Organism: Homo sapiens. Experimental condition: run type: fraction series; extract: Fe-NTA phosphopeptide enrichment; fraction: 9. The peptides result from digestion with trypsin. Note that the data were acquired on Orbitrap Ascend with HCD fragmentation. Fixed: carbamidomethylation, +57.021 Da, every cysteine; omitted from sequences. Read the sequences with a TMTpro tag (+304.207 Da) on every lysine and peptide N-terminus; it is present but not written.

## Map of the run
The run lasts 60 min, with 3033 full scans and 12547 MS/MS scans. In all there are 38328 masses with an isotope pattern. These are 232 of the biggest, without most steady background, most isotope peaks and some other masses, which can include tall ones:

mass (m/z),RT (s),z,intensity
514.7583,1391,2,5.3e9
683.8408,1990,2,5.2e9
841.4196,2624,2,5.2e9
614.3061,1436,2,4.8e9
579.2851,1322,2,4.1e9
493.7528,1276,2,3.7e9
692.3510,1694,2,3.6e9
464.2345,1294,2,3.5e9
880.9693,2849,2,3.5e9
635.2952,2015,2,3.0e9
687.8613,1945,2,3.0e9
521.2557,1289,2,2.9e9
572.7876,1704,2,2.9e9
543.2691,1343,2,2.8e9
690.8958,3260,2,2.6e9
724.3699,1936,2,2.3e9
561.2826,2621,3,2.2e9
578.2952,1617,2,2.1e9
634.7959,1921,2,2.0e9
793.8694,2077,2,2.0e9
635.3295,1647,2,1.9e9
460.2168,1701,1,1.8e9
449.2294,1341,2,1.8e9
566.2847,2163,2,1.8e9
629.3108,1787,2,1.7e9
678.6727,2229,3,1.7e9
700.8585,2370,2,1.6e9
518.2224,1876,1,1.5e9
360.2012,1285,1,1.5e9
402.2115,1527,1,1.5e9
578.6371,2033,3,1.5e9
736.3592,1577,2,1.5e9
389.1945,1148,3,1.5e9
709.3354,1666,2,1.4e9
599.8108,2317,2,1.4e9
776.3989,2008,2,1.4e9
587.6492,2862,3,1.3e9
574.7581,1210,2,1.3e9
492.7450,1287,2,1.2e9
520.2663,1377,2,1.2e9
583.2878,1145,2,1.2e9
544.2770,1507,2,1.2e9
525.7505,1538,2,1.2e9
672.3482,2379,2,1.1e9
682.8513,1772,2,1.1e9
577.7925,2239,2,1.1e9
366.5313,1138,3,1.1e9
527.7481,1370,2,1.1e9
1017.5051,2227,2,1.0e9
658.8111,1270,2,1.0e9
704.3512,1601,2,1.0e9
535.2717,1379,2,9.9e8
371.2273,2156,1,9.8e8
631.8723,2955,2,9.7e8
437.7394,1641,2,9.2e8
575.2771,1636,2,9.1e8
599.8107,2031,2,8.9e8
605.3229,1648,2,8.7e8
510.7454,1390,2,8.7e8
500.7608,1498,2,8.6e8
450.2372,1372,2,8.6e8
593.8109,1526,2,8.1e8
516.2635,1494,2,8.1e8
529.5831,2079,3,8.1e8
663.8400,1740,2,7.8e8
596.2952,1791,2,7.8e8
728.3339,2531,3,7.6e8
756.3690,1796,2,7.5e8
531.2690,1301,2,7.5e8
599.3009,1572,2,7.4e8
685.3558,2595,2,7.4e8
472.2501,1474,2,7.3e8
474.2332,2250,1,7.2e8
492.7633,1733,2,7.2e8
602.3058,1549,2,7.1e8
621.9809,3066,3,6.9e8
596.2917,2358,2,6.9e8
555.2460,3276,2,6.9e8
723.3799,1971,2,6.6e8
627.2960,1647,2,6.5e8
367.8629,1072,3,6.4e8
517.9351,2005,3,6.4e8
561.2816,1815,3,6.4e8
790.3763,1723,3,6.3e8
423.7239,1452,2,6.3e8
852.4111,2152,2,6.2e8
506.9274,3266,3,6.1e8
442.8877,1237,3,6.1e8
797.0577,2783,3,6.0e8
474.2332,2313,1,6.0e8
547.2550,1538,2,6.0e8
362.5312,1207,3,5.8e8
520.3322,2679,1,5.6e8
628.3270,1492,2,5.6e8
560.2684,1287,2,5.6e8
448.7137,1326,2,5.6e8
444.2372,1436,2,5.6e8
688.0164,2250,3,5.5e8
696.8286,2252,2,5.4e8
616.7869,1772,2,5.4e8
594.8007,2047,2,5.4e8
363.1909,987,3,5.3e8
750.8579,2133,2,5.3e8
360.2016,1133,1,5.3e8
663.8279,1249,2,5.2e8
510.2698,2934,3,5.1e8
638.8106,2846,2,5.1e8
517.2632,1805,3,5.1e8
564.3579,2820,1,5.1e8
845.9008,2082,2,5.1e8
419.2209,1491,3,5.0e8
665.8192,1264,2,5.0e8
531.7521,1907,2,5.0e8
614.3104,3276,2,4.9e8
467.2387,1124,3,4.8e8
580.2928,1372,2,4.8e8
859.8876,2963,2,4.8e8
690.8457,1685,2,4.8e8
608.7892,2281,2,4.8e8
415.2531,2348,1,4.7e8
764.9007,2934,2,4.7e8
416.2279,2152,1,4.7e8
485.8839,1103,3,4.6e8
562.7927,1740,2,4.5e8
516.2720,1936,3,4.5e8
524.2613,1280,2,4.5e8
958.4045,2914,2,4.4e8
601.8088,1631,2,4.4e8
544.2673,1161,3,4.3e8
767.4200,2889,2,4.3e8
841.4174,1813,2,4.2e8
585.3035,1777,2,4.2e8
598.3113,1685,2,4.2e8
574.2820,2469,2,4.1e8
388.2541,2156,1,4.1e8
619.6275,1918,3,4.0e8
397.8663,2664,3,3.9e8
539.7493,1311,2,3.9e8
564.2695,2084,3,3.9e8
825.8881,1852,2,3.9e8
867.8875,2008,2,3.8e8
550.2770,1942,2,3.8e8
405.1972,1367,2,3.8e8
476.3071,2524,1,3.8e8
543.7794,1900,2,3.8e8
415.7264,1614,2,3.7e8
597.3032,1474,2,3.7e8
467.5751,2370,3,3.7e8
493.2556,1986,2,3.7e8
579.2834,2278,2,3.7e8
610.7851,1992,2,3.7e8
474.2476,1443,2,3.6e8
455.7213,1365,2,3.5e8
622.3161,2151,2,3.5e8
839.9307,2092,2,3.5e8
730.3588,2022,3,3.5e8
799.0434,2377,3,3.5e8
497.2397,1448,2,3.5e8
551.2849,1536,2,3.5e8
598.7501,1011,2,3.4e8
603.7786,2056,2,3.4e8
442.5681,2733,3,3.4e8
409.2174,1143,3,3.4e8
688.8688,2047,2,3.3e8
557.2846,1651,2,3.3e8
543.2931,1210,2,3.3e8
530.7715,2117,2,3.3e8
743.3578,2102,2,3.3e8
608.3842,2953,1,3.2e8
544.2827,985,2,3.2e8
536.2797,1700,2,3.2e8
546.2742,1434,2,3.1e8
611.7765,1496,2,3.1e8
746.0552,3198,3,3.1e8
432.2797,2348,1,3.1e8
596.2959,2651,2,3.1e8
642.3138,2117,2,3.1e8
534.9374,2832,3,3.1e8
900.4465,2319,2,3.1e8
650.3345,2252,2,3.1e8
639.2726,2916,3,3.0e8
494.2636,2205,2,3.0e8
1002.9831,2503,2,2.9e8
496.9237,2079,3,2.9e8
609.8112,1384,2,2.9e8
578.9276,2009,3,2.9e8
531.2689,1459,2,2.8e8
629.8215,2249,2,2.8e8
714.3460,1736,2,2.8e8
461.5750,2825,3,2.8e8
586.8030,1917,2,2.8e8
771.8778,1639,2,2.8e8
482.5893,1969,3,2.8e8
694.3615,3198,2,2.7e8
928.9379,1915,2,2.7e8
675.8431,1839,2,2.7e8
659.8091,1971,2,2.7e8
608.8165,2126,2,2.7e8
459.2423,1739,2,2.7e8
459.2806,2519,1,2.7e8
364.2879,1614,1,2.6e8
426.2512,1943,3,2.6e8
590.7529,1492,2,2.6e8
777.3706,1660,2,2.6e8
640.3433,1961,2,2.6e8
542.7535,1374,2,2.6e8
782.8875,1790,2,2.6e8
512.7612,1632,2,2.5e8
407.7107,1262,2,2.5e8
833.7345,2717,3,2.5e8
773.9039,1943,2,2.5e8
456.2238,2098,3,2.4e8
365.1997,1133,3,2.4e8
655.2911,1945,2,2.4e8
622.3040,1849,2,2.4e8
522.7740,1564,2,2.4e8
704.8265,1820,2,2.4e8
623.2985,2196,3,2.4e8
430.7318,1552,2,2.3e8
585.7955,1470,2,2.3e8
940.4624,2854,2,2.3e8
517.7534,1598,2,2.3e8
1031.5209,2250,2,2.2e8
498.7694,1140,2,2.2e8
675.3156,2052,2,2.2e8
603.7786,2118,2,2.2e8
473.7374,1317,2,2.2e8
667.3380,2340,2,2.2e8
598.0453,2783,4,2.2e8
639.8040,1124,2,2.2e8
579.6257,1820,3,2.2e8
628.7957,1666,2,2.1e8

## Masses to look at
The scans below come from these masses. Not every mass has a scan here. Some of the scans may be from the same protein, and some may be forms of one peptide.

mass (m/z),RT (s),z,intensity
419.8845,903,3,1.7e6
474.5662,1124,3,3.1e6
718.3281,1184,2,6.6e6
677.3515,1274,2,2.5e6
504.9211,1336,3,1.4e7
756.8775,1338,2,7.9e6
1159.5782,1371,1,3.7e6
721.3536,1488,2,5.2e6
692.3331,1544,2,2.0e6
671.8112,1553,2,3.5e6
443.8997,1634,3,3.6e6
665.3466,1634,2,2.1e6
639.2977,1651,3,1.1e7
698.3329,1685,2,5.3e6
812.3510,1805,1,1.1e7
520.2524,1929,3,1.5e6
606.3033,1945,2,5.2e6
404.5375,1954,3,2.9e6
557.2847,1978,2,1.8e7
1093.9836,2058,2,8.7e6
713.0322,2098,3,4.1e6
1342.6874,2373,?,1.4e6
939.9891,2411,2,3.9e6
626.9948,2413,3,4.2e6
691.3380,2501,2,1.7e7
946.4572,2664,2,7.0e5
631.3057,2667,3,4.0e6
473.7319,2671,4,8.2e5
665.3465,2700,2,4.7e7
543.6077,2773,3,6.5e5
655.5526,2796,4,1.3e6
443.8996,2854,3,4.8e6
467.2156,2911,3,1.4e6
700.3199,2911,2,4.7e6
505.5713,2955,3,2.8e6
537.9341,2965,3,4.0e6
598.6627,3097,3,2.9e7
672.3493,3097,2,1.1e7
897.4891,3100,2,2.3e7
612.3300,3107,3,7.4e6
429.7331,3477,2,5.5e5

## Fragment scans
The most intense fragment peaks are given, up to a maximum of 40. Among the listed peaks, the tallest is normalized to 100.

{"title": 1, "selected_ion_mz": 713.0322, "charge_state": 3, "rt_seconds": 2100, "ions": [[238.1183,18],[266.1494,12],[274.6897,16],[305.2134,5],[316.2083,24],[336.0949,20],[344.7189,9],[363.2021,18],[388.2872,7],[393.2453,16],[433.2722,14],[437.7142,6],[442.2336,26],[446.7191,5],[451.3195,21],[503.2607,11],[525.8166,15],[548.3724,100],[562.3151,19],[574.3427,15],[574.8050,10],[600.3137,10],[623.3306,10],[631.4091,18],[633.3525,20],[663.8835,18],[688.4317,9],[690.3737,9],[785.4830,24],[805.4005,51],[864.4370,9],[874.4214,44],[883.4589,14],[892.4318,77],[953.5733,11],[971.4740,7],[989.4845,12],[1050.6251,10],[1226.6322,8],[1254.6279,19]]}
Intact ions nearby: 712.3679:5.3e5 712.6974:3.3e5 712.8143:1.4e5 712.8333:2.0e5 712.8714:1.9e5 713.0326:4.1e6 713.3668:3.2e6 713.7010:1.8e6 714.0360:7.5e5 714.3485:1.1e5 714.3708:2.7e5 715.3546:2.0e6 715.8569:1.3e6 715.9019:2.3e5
Best candidate: QEAGDSPPPAPGT[Phospho]PK, 99%
Peak labels:
548.3724,y2
892.4318,b6
805.4005,b5
874.4214,b6-H2O
442.2336,y5++
316.2083,y3-H3PO4++
785.4830,y5-H3PO4
451.3195,y1
336.0949,internal-PGT[Phospho]
633.3525,b3
1254.6279,b10
562.3151,b2
363.2021,internal-PPPA
631.4091,y3-H3PO4
274.6897,y2++
393.2453,y5-H3PO4++
574.3427,y9-H3PO4++
525.8166,y8-H3PO4++
433.2722,b1
883.4589,y5
989.4845,b7
266.1494,internal-PPA
953.5733,y7-H3PO4
1050.6251,y8-H3PO4
574.8050,y8++
623.3306,y9++
864.4370,a6
344.7189,y4-H3PO4++
690.3737,b4
688.4317,y4-H3PO4
1226.6322,a10
971.4740,b7-H2O
305.2134,intact tag

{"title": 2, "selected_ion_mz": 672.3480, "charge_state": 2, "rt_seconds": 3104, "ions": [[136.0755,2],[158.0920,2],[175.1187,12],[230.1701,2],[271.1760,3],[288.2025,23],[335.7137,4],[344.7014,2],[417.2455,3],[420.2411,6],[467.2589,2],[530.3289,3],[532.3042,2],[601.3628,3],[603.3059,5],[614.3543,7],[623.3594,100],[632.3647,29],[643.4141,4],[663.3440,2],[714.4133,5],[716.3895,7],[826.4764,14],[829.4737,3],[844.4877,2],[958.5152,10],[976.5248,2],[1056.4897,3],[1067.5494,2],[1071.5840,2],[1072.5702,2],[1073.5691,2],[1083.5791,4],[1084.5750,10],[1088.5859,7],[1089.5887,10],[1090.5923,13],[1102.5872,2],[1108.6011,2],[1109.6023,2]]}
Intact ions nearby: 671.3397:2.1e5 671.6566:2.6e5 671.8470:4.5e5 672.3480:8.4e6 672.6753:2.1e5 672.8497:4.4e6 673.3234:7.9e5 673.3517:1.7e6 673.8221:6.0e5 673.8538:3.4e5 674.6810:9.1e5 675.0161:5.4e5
Best candidate: DNS[Phospho]ILEIR, 99%
Peak labels:
623.3594,precursor-H3PO4++
288.2025,y2
826.4764,y7-H3PO4
175.1187,y1
958.5152,b6-H3PO4
716.3895,b4-H3PO4
420.2411,b1
603.3059,b3-H3PO4
643.4141,y5
417.2455,y3
530.3289,y4
829.4737,b5-H3PO4
1056.4897,b6
271.1760,y2-NH3
663.3440,precursor-H2O++
158.0920,y1-NH3

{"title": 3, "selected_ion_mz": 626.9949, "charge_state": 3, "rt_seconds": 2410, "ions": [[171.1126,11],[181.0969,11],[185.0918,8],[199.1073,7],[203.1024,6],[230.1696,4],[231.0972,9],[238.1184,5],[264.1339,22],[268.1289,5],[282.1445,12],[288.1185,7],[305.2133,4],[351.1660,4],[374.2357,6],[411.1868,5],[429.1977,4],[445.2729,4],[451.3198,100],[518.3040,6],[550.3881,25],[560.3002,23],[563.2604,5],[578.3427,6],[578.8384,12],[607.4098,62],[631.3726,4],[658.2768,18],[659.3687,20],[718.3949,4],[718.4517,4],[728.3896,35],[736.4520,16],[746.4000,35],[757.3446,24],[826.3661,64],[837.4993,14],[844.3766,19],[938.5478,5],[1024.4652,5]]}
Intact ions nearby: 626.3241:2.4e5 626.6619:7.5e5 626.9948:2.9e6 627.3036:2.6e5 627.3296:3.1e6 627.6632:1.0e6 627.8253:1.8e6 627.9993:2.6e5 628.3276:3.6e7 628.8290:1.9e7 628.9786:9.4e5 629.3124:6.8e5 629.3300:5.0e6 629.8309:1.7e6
Best candidate: S[Phospho]ADVSPTTEGVK, 99%
Peak labels:
451.3198,y1
826.3661,b5-H2O
607.4098,y3
746.4000,b5-H3PO4
550.3881,y2
757.3446,b4
560.3002,b3-H3PO4
659.3687,b4-H3PO4
844.3766,b5
658.2768,b3
736.4520,y4
837.4993,y5
171.1126,internal-PT-CO
181.0969,internal-PT-H2O
231.0972,internal-TE
185.0918,internal-SP
288.1185,internal-TEG
199.1073,internal-PT
203.1024,internal-TT
518.3040,y7++
938.5478,y6
1024.4652,b7-H2O
429.1977,internal-PTTE
445.2729,b2-H3PO4
305.2133,intact tag

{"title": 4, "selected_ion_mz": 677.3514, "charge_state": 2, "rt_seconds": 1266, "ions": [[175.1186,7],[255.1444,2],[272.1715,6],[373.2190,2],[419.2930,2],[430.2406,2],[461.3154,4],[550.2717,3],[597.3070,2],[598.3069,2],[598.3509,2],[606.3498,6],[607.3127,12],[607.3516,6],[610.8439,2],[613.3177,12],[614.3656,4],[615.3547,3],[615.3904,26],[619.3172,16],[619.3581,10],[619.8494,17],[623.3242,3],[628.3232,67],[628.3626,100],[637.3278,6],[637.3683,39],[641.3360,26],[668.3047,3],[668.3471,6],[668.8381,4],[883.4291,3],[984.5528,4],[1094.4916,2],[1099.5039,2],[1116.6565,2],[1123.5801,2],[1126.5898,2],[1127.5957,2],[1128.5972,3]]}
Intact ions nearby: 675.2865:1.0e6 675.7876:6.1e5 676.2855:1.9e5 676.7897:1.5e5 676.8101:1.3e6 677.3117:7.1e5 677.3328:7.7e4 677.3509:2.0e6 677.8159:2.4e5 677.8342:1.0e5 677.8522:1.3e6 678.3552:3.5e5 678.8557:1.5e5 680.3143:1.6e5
Best candidate: RAT[Phospho]PNGTPR, 99%
Peak labels:
628.3626,precursor-H3PO4++
615.3904,b3-H3PO4
641.3360,y6
175.1186,y1
668.3471,precursor-H2O++
272.1715,y2
668.8381,precursor-NH3++
461.3154,b1
984.5528,b7-H3PO4
623.3242,y6-H2O
430.2406,y4
373.2190,y3
255.1444,y2-NH3

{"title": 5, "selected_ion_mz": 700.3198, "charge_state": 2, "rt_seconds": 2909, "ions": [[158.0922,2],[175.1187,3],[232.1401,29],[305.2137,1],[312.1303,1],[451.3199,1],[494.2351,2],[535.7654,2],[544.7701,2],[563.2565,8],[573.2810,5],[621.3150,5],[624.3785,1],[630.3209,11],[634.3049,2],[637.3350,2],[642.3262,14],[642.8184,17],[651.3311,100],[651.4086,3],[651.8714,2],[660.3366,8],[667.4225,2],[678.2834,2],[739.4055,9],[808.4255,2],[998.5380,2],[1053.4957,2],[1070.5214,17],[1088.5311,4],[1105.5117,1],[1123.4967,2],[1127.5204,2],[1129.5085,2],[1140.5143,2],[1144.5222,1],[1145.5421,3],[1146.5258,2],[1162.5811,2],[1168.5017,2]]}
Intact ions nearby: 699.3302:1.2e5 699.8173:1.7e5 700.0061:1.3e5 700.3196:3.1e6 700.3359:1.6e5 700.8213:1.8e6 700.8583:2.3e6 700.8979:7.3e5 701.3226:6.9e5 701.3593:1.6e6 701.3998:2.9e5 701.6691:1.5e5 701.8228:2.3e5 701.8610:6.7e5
Best candidate: YRDS[Phospho]FDGR, 99%
Peak labels:
651.3311,precursor-H3PO4++
232.1401,y2
1070.5214,b6-H3PO4
739.4055,b3
563.2565,y5-H3PO4
175.1187,y1
808.4255,b4-H3PO4
1168.5017,b6
158.0922,y1-NH3
535.7654,b6-H3PO4++
678.2834,y6-H3PO4
494.2351,y4
305.2137,intact tag
624.3785,b2

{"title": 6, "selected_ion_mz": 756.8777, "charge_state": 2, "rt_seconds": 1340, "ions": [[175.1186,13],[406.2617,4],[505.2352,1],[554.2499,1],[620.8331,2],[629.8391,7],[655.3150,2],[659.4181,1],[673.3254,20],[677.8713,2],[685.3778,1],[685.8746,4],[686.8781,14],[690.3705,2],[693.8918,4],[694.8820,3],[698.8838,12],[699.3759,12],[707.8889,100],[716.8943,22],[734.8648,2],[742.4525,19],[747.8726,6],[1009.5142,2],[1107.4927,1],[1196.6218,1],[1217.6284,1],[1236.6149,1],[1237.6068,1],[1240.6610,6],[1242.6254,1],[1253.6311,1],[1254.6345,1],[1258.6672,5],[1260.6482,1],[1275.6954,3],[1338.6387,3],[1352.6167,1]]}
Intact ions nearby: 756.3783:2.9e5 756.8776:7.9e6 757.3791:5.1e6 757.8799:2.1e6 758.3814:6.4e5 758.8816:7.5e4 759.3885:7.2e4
Best candidate: TPRT[Phospho]PASQDR, 99%
Peak labels:
707.8889,precursor-H3PO4++
673.3254,y6
742.4525,b4-H3PO4
175.1186,y1
747.8726,precursor-H2O++
1240.6610,b9-H3PO4
406.2617,b1
1338.6387,b9
620.8331,b9-H3PO4++
655.3150,y6-H2O
1009.5142,y9-H3PO4
554.2499,y9++
659.4181,b3
505.2352,y4
1107.4927,y9

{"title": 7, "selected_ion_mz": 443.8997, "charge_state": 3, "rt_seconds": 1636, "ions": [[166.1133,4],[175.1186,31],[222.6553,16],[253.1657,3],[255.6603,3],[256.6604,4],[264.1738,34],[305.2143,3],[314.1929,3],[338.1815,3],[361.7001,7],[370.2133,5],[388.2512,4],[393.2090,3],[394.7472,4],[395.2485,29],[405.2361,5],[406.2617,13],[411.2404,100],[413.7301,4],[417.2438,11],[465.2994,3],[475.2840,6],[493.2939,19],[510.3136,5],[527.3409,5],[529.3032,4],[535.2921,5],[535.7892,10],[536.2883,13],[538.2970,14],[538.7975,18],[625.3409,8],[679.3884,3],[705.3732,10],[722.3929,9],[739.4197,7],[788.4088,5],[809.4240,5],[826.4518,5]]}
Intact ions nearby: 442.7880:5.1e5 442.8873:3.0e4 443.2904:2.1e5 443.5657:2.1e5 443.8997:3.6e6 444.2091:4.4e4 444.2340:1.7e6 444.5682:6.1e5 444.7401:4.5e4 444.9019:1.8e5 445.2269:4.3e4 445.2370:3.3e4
Best candidate: TSPDT[Phospho]LRR, 99%
Peak labels:
411.2404,precursor-H3PO4+++
264.1738,y4-H3PO4++
175.1186,y1
493.2939,b2
222.6553,y3++
406.2617,b1
705.3732,b4
739.4197,y6-H3PO4
475.2840,b2-H2O
370.2133,y6-H3PO4++
826.4518,y7-H3PO4
527.3409,y4-H3PO4
788.4088,b5-H3PO4
529.3032,b7-H3PO4++
166.1133,y2++
413.7301,y7-H3PO4++
314.1929,y2-NH3
305.2143,intact tag
465.2994,a2

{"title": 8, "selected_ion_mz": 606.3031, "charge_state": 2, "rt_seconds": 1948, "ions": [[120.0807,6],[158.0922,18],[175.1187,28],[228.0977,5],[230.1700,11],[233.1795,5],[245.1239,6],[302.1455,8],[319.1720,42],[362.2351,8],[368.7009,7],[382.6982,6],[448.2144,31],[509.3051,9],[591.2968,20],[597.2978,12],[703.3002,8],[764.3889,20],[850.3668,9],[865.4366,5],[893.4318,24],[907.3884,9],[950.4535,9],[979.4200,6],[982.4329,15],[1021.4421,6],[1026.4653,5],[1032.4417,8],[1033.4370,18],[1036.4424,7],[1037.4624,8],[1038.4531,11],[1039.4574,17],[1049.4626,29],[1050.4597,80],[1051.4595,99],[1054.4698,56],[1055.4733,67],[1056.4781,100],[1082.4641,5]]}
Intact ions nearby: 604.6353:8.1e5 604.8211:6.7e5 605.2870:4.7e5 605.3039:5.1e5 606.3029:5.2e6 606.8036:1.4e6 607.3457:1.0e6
Best candidate: GFGS[Dehydrated]EEGSR, 80%; else GFGSE[Dehydrated]EGSR, 5%
Peak labels for the leading candidate:
319.1720,y3
448.2144,y4
175.1187,y1
893.4318,b6
764.3889,b5
158.0922,y1-NH3
597.2978,precursor-H2O++
509.3051,b2
850.3668,y8
950.4535,b7
362.2351,b1
302.1455,y3-NH3
703.3002,y7
120.0807,imm. F
245.1239,y2-NH3
865.4366,a6

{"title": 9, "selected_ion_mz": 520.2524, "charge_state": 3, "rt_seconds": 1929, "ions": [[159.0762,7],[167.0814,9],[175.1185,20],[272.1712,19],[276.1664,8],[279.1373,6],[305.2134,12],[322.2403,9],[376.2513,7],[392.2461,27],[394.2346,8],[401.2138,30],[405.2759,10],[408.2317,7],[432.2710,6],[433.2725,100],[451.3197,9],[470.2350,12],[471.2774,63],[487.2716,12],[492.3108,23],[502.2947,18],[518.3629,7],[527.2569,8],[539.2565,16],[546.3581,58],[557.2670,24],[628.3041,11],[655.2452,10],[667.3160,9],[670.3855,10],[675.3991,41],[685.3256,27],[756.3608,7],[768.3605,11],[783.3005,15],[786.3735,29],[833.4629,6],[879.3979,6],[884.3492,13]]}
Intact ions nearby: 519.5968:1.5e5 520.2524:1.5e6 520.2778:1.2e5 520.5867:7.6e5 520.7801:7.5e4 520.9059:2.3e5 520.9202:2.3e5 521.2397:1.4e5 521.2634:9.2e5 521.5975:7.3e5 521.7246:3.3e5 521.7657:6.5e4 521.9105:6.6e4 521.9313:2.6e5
Best candidate: QLETGASS[Phospho]PER, 90%; else QLETGAS[Phospho]SPER, 5%
Peak labels for the leading candidate:
433.2725,b1
546.3581,b2
675.3991,b3
401.2138,y3
786.3735,y8-H3PO4
685.3256,y7-H3PO4
557.2670,y5-H3PO4
175.1185,y1
783.3005,y7
884.3492,y8
305.2134,intact tag
470.2350,y4-H3PO4
628.3041,y6-H3PO4
405.2759,a1
655.2452,y5
518.3629,a2
159.0762,internal-TG
833.4629,b5
279.1373,y5-H3PO4++

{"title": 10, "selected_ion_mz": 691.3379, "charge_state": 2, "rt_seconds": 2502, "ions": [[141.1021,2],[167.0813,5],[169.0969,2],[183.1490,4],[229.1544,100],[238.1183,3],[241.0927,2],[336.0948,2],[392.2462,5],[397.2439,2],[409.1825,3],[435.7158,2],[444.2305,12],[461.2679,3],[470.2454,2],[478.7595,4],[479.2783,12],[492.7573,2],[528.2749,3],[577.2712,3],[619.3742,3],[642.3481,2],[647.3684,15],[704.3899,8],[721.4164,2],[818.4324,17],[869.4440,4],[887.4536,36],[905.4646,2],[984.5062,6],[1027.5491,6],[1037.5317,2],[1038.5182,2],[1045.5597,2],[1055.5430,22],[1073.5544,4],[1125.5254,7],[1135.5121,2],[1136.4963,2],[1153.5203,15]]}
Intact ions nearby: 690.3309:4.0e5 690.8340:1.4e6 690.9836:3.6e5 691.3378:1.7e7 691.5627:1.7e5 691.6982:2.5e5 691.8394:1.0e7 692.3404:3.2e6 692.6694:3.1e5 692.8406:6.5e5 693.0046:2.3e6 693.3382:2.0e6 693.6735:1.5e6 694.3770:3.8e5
Best candidate: SSPAGNS[Phospho]PAPL, 99%
Peak labels:
229.1544,y2
887.4536,b7-H3PO4
1055.5430,b9-H3PO4
818.4324,b6
647.3684,b4
1153.5203,b9
479.2783,b2
704.3899,b5
1125.5254,a9
984.5062,b8-H3PO4
392.2462,b1
461.2679,b2-H2O
619.3742,a4
642.3481,precursor-H3PO4++
141.1021,internal-PA-CO
1136.4963,b9-NH3
397.2439,y4
169.0969,internal-PA
336.0948,internal-S[Phospho]PA
1135.5121,b9-H2O

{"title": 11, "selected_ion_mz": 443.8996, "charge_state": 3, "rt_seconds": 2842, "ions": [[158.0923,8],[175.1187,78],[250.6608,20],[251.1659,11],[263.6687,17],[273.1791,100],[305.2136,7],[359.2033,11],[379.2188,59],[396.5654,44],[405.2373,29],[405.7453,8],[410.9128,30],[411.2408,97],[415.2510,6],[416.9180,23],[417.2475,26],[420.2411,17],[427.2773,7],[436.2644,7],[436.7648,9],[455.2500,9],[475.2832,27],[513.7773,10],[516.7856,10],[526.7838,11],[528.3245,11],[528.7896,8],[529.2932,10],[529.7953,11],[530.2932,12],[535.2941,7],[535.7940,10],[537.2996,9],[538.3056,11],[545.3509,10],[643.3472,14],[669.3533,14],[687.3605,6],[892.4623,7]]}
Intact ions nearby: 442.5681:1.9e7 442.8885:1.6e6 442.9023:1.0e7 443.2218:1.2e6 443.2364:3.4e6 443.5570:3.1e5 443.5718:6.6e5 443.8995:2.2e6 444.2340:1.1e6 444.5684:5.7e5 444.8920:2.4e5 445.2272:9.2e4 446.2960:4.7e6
Best candidate: TS[Phospho]PDTLRR, 80%; else T[Phospho]SPDTLRR, 10%
Peak labels for the leading candidate:
273.1791,y4++
411.2408,precursor-H3PO4+++
175.1187,y1
379.2188,y6++
475.2832,b2-H3PO4
643.3472,y5-NH3
530.2932,b7-H3PO4++ 2nd isotope
529.7953,b7-H3PO4++ isotope
528.3245,y4-NH3
529.2932,b7-H3PO4++
545.3509,y4
158.0923,y1-NH3
427.2773,y3-NH3
305.2136,intact tag
687.3605,b4-H3PO4

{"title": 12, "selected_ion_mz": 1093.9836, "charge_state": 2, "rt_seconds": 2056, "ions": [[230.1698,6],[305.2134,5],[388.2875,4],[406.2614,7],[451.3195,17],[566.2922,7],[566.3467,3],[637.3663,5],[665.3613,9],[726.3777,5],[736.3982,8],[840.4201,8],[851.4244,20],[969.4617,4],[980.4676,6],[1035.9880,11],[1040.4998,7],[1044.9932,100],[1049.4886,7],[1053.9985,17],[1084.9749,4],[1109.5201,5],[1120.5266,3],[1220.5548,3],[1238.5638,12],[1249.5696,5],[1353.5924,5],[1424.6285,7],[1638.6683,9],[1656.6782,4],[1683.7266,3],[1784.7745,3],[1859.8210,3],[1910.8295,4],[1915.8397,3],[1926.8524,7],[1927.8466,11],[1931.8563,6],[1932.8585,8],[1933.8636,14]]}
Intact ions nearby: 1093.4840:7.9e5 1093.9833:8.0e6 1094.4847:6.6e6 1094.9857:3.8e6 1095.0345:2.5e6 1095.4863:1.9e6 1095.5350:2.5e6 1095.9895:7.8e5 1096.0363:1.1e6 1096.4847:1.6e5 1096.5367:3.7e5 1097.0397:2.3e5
Best candidate: TCVADES[Phospho]AENCDK, 99%
Peak labels:
1044.9932,precursor-H3PO4++
851.4244,b5
451.3195,y1
1238.5638,y8-H3PO4
1638.6683,b12-H3PO4
665.3613,b3
736.3982,b4
840.4201,y4
1424.6285,y10-H3PO4
566.2922,b2
1049.4886,b7-H3PO4
1040.4998,y6
406.2614,b1
980.4676,b6
305.2134,intact tag
1353.5924,y9-H3PO4
1109.5201,y7-H3PO4
726.3777,y3
1249.5696,b9-H3PO4
637.3663,a3
969.4617,y5
1084.9749,precursor-H2O++
1120.5266,b8-H3PO4
1683.7266,y12-H3PO4
566.3467,y2

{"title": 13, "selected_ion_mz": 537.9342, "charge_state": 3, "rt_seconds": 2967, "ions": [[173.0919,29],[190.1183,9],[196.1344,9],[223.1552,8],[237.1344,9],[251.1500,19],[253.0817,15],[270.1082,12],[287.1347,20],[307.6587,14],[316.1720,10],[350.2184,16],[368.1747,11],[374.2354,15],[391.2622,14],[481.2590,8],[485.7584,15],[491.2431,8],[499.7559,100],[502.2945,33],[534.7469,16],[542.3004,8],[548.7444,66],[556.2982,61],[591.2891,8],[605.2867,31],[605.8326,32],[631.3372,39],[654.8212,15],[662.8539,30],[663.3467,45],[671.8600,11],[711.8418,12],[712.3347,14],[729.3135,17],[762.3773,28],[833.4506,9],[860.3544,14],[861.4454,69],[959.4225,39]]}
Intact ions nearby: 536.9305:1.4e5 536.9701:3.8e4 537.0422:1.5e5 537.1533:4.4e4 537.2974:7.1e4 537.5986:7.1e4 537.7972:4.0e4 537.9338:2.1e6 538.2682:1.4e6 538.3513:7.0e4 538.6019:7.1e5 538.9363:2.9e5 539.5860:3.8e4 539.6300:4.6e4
Best candidate: unidentified

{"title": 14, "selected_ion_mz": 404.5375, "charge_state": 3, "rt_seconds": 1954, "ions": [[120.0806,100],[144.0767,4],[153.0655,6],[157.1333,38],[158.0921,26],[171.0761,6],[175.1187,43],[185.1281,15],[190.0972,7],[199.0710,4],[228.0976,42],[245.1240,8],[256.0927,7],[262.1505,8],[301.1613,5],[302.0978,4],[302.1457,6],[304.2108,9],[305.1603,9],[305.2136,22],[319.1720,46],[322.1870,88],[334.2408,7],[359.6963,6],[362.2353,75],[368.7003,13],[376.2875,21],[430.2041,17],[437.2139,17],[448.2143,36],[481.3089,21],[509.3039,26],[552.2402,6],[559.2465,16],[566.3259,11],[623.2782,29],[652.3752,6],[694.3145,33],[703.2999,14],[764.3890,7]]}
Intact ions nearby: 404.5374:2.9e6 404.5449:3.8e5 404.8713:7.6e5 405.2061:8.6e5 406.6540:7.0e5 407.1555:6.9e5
Best candidate: GFGS[Dehydrated]EEGSR, 75%; else GFGSE[Dehydrated]EGSR, 15%
Peak labels for the leading candidate:
120.0806,imm. F
362.2353,b1
319.1720,y3
175.1187,y1
448.2143,y4
509.3039,b2
158.0921,y1-NH3
305.2136,intact tag
481.3089,a2
430.2041,y4-H2O
559.2465,y5-H2O
703.2999,y7
566.3259,b3
262.1505,y2
245.1240,y2-NH3
334.2408,a1
764.3890,b5
256.0927,internal-GS[Dehydrated]E
302.1457,y3-NH3
171.0761,internal-S[Dehydrated]E-CO
301.1613,y3-H2O
199.0710,internal-S[Dehydrated]E

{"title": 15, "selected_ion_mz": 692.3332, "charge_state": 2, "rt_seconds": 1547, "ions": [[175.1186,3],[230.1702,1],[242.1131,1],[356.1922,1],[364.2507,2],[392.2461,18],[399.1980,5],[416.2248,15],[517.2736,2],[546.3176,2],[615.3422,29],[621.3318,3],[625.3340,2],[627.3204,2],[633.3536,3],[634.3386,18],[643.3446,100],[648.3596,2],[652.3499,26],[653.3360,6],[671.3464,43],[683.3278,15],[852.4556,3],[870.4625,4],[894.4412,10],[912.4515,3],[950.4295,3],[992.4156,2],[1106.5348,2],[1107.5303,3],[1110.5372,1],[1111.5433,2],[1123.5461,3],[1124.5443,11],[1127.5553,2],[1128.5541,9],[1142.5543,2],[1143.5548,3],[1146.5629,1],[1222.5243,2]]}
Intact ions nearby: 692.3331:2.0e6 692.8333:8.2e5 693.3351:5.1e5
Best candidate: SPGS[Phospho]PGTPGSR, 99%
Peak labels:
643.3446,precursor-H3PO4++
671.3464,y7
615.3422,b4-H3PO4
392.2461,b1
683.3278,precursor-H2O++
416.2248,y4
894.4412,y10-H3PO4
653.3360,y7-H2O
399.1980,y4-NH3
870.4625,b7-H3PO4
950.4295,b7-H2O
175.1186,y1
364.2507,a1
517.2736,y5
992.4156,y10
546.3176,b3
242.1131,internal-PGS

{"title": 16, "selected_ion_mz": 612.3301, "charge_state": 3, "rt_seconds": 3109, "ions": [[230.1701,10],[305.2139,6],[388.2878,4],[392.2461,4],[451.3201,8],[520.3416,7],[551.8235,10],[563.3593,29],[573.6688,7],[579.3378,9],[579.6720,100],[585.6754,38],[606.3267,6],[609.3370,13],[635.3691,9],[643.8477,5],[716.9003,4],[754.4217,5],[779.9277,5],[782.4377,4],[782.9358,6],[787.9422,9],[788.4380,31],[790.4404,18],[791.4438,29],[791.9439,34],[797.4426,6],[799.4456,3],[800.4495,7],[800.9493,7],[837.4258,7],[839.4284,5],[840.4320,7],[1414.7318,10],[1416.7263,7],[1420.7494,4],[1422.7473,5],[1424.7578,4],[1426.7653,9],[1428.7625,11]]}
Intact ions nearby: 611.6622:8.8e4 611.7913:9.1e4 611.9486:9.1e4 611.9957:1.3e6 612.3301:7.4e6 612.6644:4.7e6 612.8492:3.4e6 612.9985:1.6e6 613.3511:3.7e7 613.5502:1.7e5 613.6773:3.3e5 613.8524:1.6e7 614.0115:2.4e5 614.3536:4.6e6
Best candidate: SYKDDS[Phospho]K, 99%
Peak labels:
579.6720,precursor-H3PO4+++
609.3370,b5++
551.8235,b4++
635.3691,y3-H3PO4
451.3201,y1
520.3416,y2-H3PO4
305.2139,intact tag
606.3267,precursor-H2O+++
643.8477,b6-H3PO4++
392.2461,b1

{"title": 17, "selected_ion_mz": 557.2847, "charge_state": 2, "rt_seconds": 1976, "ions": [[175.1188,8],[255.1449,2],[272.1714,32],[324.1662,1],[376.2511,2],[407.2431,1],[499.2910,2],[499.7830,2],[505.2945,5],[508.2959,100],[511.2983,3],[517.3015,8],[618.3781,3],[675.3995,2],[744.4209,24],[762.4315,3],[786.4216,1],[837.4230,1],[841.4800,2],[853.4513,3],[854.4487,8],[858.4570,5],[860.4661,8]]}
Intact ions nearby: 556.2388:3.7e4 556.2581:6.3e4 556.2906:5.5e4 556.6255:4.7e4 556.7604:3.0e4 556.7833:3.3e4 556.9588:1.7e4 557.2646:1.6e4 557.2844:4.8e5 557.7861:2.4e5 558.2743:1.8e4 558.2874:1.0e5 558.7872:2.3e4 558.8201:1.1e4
Best candidate: AELGS[Phospho]PR, 99%
Peak labels:
508.2959,precursor-H3PO4++
272.1714,y2
744.4209,b5-H3PO4
175.1188,y1
505.2945,b2
618.3781,b3
511.2983,y5-H3PO4
376.2511,b1
675.3995,b4
255.1449,y2-NH3
841.4800,b6-H3PO4

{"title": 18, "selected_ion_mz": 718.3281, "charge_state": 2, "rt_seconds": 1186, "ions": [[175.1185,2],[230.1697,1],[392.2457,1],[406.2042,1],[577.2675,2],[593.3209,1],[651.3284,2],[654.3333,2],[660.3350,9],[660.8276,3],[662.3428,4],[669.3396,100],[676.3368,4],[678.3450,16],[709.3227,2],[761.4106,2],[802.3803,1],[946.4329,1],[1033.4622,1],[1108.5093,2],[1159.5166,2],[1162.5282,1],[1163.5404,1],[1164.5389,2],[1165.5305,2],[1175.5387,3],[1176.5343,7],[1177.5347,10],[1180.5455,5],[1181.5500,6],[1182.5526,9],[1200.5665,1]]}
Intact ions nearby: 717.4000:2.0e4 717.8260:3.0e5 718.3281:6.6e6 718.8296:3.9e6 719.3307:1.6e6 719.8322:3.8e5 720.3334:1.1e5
Best candidate: SGSGS[Phospho]VGNGSSR, 98%
Peak labels:
669.3396,precursor-H3PO4++
676.3368,y7
662.3428,b5-H3PO4
761.4106,b6-H3PO4
577.2675,y6
709.3227,precursor-H2O++
175.1185,y1
946.4329,y11-H3PO4
392.2457,b1
406.2042,y4
593.3209,b4
802.3803,y9-H3PO4

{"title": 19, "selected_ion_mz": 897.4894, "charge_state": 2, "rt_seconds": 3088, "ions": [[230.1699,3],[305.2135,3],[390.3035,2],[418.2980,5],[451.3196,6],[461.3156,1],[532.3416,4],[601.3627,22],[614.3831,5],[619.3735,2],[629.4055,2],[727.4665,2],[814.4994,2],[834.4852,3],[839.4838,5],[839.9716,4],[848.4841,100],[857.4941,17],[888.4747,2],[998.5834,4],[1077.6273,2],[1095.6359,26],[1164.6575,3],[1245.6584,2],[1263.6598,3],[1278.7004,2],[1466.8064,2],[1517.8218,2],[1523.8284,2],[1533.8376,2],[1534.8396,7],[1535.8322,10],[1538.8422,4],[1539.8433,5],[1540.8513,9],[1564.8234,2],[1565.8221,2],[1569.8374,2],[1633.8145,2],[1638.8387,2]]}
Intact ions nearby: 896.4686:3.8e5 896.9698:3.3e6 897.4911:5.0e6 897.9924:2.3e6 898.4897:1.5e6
Best candidate: LNS[Phospho]PPSSIYK, 99%
Peak labels:
1095.6359,y7
601.3627,b3-H3PO4
451.3196,y1
614.3831,y2
418.2980,b1
532.3416,b2
998.5834,y6
305.2135,intact tag
1164.6575,y8-H3PO4
390.3035,a1
1278.7004,y9-H3PO4
888.4747,precursor-H2O++
727.4665,y3
814.4994,y4
1077.6273,y7-H2O

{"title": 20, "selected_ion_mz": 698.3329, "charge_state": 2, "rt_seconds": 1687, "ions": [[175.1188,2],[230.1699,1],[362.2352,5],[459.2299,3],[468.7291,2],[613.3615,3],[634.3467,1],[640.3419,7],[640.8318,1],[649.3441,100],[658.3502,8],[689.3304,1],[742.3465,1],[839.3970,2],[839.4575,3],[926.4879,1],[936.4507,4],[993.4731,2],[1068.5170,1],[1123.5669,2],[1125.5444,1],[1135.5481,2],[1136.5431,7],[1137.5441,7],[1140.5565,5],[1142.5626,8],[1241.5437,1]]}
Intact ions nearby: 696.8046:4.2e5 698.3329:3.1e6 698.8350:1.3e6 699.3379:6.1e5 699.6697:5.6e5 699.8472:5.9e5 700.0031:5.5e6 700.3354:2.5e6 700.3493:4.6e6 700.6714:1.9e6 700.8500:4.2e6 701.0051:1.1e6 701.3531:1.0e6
Best candidate: GPPGPESQS[Phospho]R, 95%
Peak labels:
649.3441,precursor-H3PO4++
362.2352,b1
936.4507,y9-H3PO4
459.2299,y4-H3PO4
839.4575,b6
613.3615,b4
175.1188,y1
468.7291,y9-H3PO4++
1123.5669,b9-H3PO4
839.3970,y8-H3PO4
689.3304,precursor-H2O++
926.4879,b7
742.3465,y7-H3PO4

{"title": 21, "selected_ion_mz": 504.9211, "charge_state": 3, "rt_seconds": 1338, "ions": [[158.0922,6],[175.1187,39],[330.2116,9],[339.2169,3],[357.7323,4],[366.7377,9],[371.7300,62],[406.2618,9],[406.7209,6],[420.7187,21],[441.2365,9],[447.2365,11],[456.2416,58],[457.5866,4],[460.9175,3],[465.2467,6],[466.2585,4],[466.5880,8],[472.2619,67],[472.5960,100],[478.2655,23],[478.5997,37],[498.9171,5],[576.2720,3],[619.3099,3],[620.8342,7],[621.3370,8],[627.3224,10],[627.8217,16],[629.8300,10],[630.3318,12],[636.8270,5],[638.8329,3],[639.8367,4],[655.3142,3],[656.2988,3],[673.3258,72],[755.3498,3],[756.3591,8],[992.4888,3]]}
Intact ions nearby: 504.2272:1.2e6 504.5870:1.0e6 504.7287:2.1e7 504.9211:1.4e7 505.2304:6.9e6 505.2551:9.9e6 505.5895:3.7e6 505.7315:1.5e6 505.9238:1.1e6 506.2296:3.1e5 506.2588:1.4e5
Same neutral mass as scan 6, at another charge and at about the same time. The peaks in common include scan 6's b1, y1 and y6.
Best candidate: TPRT[Phospho]PASQDR, 99%
Peak labels:
472.5960,precursor-H3PO4+++ isotope
673.3258,y6
472.2619,precursor-H3PO4+++
371.7300,b4-H3PO4++
175.1187,y1
420.7187,b4++
406.2618,b1
330.2116,b3++
756.3591,y7-H3PO4
621.3370,b9-H3PO4++ isotope
620.8342,b9-H3PO4++
158.0922,y1-NH3
498.9171,precursor-H2O+++
655.3142,y6-H2O
576.2720,y5
656.2988,y6-NH3

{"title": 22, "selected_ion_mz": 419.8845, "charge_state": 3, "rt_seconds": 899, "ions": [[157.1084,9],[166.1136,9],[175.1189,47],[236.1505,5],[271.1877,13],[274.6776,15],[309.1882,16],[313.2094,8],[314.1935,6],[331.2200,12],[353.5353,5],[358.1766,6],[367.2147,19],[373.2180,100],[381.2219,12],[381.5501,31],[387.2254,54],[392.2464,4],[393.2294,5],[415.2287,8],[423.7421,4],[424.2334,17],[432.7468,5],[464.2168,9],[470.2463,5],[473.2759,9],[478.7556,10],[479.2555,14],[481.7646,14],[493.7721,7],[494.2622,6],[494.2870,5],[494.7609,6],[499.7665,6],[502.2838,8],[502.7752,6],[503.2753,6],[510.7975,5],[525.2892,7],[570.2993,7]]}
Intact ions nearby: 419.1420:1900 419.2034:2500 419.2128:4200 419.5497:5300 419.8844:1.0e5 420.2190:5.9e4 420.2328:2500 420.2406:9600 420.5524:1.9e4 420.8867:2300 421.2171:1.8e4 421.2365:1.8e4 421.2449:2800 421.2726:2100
Best candidate: SRS[Phospho]PDRR, 99%
Peak labels:
387.2254,precursor-H3PO4+++
175.1189,y1
309.1882,b3-H3PO4++
274.6776,b2++
331.2200,y2
464.2168,b5++
166.1136,y2++
157.1084,y1-H2O
415.2287,b5-H3PO4++
313.2094,y2-H2O
525.2892,y4-H2O
358.1766,b3++
314.1935,y2-NH3
392.2464,b1

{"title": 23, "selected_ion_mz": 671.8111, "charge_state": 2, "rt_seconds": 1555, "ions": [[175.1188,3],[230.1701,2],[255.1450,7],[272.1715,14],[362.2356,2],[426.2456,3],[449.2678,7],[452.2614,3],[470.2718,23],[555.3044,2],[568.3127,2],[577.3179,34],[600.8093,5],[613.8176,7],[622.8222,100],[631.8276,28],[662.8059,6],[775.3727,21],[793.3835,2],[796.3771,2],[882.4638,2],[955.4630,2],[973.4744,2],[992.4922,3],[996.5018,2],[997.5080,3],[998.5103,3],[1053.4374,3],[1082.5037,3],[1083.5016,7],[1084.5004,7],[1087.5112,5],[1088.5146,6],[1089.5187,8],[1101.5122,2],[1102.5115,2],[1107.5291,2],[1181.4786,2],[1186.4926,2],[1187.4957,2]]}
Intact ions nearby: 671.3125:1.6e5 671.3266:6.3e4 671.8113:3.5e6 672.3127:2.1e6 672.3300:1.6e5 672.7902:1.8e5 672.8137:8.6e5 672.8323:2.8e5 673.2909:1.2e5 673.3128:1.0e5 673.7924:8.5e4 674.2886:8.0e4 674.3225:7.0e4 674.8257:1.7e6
Best candidate: GSPCS[Phospho]PTPR, 95%; else GSPCSPT[Phospho]PR, 5%
Peak labels for the leading candidate:
622.8222,precursor-H3PO4++
470.2718,y4
775.3727,b5-H3PO4
272.1715,y2
255.1450,y2-NH3
449.2678,b2
662.8059,precursor-H2O++
452.2614,y4-H2O
175.1188,y1
1053.4374,b7-H2O
796.3771,y7-H3PO4
973.4744,b7-H3PO4
362.2356,b1

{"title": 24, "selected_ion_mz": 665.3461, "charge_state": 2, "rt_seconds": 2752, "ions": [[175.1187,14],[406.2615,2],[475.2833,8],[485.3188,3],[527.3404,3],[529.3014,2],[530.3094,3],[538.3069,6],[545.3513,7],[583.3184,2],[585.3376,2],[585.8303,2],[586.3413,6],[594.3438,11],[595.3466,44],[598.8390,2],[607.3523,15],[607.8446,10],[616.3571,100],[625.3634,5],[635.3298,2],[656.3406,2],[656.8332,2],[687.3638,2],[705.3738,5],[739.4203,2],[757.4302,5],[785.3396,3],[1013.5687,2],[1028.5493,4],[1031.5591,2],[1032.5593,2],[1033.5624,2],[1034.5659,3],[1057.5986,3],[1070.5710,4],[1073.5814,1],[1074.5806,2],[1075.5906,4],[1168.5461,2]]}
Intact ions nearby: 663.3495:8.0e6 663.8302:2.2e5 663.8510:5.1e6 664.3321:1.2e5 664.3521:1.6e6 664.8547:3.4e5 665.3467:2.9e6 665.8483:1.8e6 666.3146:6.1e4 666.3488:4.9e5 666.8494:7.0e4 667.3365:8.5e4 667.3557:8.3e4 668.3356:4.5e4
Best candidate: TS[Phospho]PDTLRR, 98%
Peak labels:
616.3571,precursor-H3PO4++
175.1187,y1
475.2833,b2-H3PO4
545.3513,y4
757.4302,y6
785.3396,b4
1057.5986,b7-H3PO4
527.3404,y4-H2O
406.2615,b1
687.3638,b4-H3PO4
656.8332,precursor-NH3++
656.3406,precursor-H2O++
529.3014,b7-H3PO4++
739.4203,y6-H2O
583.3184,internal-PDTLR

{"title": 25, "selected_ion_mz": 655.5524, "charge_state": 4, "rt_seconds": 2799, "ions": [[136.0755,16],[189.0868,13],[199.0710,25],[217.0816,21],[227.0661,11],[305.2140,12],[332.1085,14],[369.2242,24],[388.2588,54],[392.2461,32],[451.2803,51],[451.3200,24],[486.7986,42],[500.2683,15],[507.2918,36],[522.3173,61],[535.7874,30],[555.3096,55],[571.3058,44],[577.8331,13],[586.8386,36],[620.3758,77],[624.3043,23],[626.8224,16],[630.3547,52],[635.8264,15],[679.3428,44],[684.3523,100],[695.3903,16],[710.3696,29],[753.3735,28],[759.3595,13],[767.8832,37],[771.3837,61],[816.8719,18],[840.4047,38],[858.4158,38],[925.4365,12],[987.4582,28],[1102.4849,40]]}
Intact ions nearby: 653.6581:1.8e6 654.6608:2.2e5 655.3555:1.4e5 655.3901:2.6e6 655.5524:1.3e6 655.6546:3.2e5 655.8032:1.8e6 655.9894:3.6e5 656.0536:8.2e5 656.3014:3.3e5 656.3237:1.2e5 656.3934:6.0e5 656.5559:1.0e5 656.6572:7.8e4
Best candidate: SYESSEDCSEAAGS[Phospho]PARK, 99%
Peak labels:
684.3523,b3
522.3173,y8-H3PO4++
771.3837,b4
555.3096,b2
388.2588,y4++
630.3547,y10-H3PO4++
451.2803,y6-H3PO4++
571.3058,y8++
679.3428,y10++
486.7986,y7-H3PO4++
1102.4849,b7
840.4047,b5-H2O
858.4158,b5
767.8832,y12-H3PO4++
586.8386,y9-H3PO4++
392.2461,b1
535.7874,y7++
710.3696,y11-H3PO4++
987.4582,b6
753.3735,b4-H2O
199.0710,internal-ES-H2O
451.3200,y1
217.0816,internal-ES
816.8719,y12++
136.0755,imm. Y
626.8224,y9-H2O++
635.8264,y9++
500.2683,y6++
332.1085,internal-SED
189.0868,internal-ES-CO
759.3595,y11++
305.2140,intact tag

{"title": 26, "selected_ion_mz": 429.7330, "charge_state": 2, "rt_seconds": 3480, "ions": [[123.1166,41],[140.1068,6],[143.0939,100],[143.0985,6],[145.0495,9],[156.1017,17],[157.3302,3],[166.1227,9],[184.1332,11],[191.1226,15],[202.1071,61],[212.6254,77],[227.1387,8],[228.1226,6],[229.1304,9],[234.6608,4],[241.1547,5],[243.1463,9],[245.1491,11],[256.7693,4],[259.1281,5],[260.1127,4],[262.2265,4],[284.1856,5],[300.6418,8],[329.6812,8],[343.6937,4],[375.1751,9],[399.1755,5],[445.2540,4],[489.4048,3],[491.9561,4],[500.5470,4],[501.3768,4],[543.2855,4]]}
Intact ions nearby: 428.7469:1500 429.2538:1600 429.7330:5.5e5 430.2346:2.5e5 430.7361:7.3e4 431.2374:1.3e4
Best candidate: none found

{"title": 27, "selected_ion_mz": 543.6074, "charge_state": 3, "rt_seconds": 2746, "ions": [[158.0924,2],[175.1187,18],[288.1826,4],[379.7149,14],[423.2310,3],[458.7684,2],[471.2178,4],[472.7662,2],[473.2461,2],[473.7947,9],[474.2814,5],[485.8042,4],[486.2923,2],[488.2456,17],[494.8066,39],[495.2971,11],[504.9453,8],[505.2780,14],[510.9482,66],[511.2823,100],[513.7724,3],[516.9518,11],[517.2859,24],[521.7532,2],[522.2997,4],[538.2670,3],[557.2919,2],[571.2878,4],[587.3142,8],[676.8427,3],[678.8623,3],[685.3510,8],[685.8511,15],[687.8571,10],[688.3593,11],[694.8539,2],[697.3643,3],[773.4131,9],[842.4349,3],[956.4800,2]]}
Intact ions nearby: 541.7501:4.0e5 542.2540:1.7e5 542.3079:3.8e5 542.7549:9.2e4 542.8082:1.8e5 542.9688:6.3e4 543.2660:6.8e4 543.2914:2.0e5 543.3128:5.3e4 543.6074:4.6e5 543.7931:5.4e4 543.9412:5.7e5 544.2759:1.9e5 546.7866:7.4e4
Best candidate: NRNS[Phospho]SVVPSER, 99%
Peak labels:
511.2823,precursor-H3PO4+++ isotope
510.9482,precursor-H3PO4+++
175.1187,y1
488.2456,y4
379.7149,b4-H3PO4++
773.4131,y7
587.3142,y5
471.2178,y4-NH3
288.1826,b2++
571.2878,b7++
522.2997,b7-H3PO4++
678.8623,b10-H3PO4++
842.4349,y8-H3PO4
423.2310,b5-H3PO4++
158.0924,y1-NH3
956.4800,y9-H3PO4
521.7532,b6++
472.7662,b6-H3PO4++

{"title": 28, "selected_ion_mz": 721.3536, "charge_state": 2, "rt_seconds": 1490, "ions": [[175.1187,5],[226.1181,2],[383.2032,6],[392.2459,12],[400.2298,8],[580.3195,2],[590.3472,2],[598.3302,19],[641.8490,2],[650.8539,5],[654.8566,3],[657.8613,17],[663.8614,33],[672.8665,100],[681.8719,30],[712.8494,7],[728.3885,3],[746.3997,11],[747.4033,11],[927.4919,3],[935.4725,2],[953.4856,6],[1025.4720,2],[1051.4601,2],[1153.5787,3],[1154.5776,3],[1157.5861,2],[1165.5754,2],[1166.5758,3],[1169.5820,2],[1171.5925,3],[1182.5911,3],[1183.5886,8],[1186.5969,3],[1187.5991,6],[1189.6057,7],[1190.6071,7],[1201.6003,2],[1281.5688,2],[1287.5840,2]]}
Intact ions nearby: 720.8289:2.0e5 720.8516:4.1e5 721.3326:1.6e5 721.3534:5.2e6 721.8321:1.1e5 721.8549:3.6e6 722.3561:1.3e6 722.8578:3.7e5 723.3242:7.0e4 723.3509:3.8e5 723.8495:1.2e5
Best candidate: SPTSS[Phospho]PTPQR, 90%; else SPTS[Phospho]SPTPQR, 10%
Peak labels for the leading candidate:
598.3302,y5
392.2459,b1
746.3997,b5-H3PO4
400.2298,y3
383.2032,y3-NH3
175.1187,y1
580.3195,y5-H2O
590.3472,b3

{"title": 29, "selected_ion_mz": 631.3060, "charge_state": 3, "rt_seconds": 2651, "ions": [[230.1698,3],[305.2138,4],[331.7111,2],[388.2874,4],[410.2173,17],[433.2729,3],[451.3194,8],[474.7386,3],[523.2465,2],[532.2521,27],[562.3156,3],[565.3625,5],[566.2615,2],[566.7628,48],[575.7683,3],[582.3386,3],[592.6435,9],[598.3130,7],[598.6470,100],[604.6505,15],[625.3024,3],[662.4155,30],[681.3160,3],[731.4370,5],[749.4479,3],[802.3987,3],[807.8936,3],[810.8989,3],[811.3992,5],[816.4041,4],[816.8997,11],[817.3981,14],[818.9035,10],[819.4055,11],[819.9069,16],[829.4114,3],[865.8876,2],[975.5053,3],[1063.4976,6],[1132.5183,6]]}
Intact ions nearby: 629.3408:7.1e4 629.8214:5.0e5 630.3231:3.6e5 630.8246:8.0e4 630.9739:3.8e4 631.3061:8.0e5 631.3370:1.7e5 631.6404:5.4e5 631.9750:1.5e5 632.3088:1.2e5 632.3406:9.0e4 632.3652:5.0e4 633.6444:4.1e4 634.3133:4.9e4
Best candidate: RNEDEDS[Phospho]PNK, 99%
Peak labels:
598.6470,precursor-H3PO4+++
566.7628,b7-H3PO4++
662.4155,y3
532.2521,b6++
410.2173,b4++
451.3194,y1
1132.5183,b7-H3PO4
1063.4976,b6
731.4370,y4-H3PO4
565.3625,y2
811.3992,y4-H2O
305.2138,intact tag
474.7386,b5++
625.3024,precursor-H2O+++
975.5053,y6-H3PO4
829.4114,y4
802.3987,b4-NH3
331.7111,y3++
523.2465,b6-H2O++

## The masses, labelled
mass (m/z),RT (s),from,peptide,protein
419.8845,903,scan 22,SRS[Phospho]PDRR,RBM8A
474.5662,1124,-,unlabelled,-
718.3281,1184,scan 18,SGSGS[Phospho]VGNGSSR,BCLAF1
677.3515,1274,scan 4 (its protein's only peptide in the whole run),RAT[Phospho]PNGTPR,RRAGD (rests on one peptide)
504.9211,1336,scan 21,TPRT[Phospho]PASQDR,CDC5L
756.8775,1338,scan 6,TPRT[Phospho]PASQDR,CDC5L
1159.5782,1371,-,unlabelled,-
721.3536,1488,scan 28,SPTSS[Phospho]PTPQR (site uncertain),DNM1
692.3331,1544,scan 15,SPGS[Phospho]PGTPGSR,MAPT
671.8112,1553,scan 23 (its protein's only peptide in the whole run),GSPCS[Phospho]PTPR (site uncertain),EPOP (rests on one peptide)
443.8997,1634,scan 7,TSPDT[Phospho]LRR,SRSF2
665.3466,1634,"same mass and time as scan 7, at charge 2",TSPDT[Phospho]LRR,SRSF2
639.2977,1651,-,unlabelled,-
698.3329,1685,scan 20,GPPGPESQS[Phospho]R,NCOA5
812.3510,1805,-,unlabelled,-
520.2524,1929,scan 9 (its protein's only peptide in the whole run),QLETGASS[Phospho]PER (site uncertain),ZBTB20 (rests on one peptide)
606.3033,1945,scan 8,GFGS[Dehydrated]EEGSR (site uncertain),RBM8A
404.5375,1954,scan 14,GFGS[Dehydrated]EEGSR (site uncertain),RBM8A
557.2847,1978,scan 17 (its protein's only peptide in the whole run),AELGS[Phospho]PR,PLEKHG4B (rests on one peptide)
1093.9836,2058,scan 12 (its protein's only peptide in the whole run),TCVADES[Phospho]AENCDK,ALB (rests on one peptide)
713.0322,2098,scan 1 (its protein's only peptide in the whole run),QEAGDSPPPAPGT[Phospho]PK,TAF6 (rests on one peptide)
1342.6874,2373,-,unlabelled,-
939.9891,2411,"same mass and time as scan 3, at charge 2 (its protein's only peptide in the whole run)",S[Phospho]ADVSPTTEGVK,TRIM2 (rests on one peptide)
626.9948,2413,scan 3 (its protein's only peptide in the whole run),S[Phospho]ADVSPTTEGVK,TRIM2 (rests on one peptide)
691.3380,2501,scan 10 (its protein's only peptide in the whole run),SSPAGNS[Phospho]PAPL,PEG10 (or a close relative) (rests on one peptide)
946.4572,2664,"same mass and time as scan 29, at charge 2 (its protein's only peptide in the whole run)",RNEDEDS[Phospho]PNK,RPL31 (rests on one peptide)
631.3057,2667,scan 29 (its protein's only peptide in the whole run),RNEDEDS[Phospho]PNK,RPL31 (rests on one peptide)
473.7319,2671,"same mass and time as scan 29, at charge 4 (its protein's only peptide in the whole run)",RNEDEDS[Phospho]PNK,RPL31 (rests on one peptide)
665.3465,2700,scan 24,TS[Phospho]PDTLRR,SRSF2
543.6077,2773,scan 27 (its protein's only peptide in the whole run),NRNS[Phospho]SVVPSER,PTPRG (rests on one peptide)
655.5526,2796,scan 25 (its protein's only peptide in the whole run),SYESSEDCSEAAGS[Phospho]PARK,ALKBH5 (rests on one peptide)
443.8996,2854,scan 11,TS[Phospho]PDTLRR (site uncertain),SRSF2
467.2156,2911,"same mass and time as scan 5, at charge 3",YRDS[Phospho]FDGR,NCOA5
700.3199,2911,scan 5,YRDS[Phospho]FDGR,NCOA5
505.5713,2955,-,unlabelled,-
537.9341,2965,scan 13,unlabelled,-
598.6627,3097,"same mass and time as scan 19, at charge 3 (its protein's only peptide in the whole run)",LNS[Phospho]PPSSIYK,FNDC3B (rests on one peptide)
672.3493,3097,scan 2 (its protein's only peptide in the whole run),DNS[Phospho]ILEIR,FLRT3 (or a close relative) (rests on one peptide)
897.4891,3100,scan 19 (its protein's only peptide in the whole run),LNS[Phospho]PPSSIYK,FNDC3B (rests on one peptide)
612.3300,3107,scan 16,SYKDDS[Phospho]K,BCLAF1
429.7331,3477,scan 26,unlabelled,-

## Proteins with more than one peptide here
- Scans 5 and 20: 2 peptides of Nuclear receptor coactivator 5 (NCOA5, Q9HCD5). These scans cover residues 148-165 of its 579 residues.
- Scans 8, 14 and 22: 2 peptides of RNA-binding protein 8A (RBM8A, Q9Y5S9). These scans cover residues 39-47 and 166-172 of its 174 residues.
- Scans 16 and 18: 2 peptides of Bcl-2-associated transcription factor 1 (BCLAF1, Q9NYF8). These scans cover residues 272-283 and 735-741 of its 920 residues.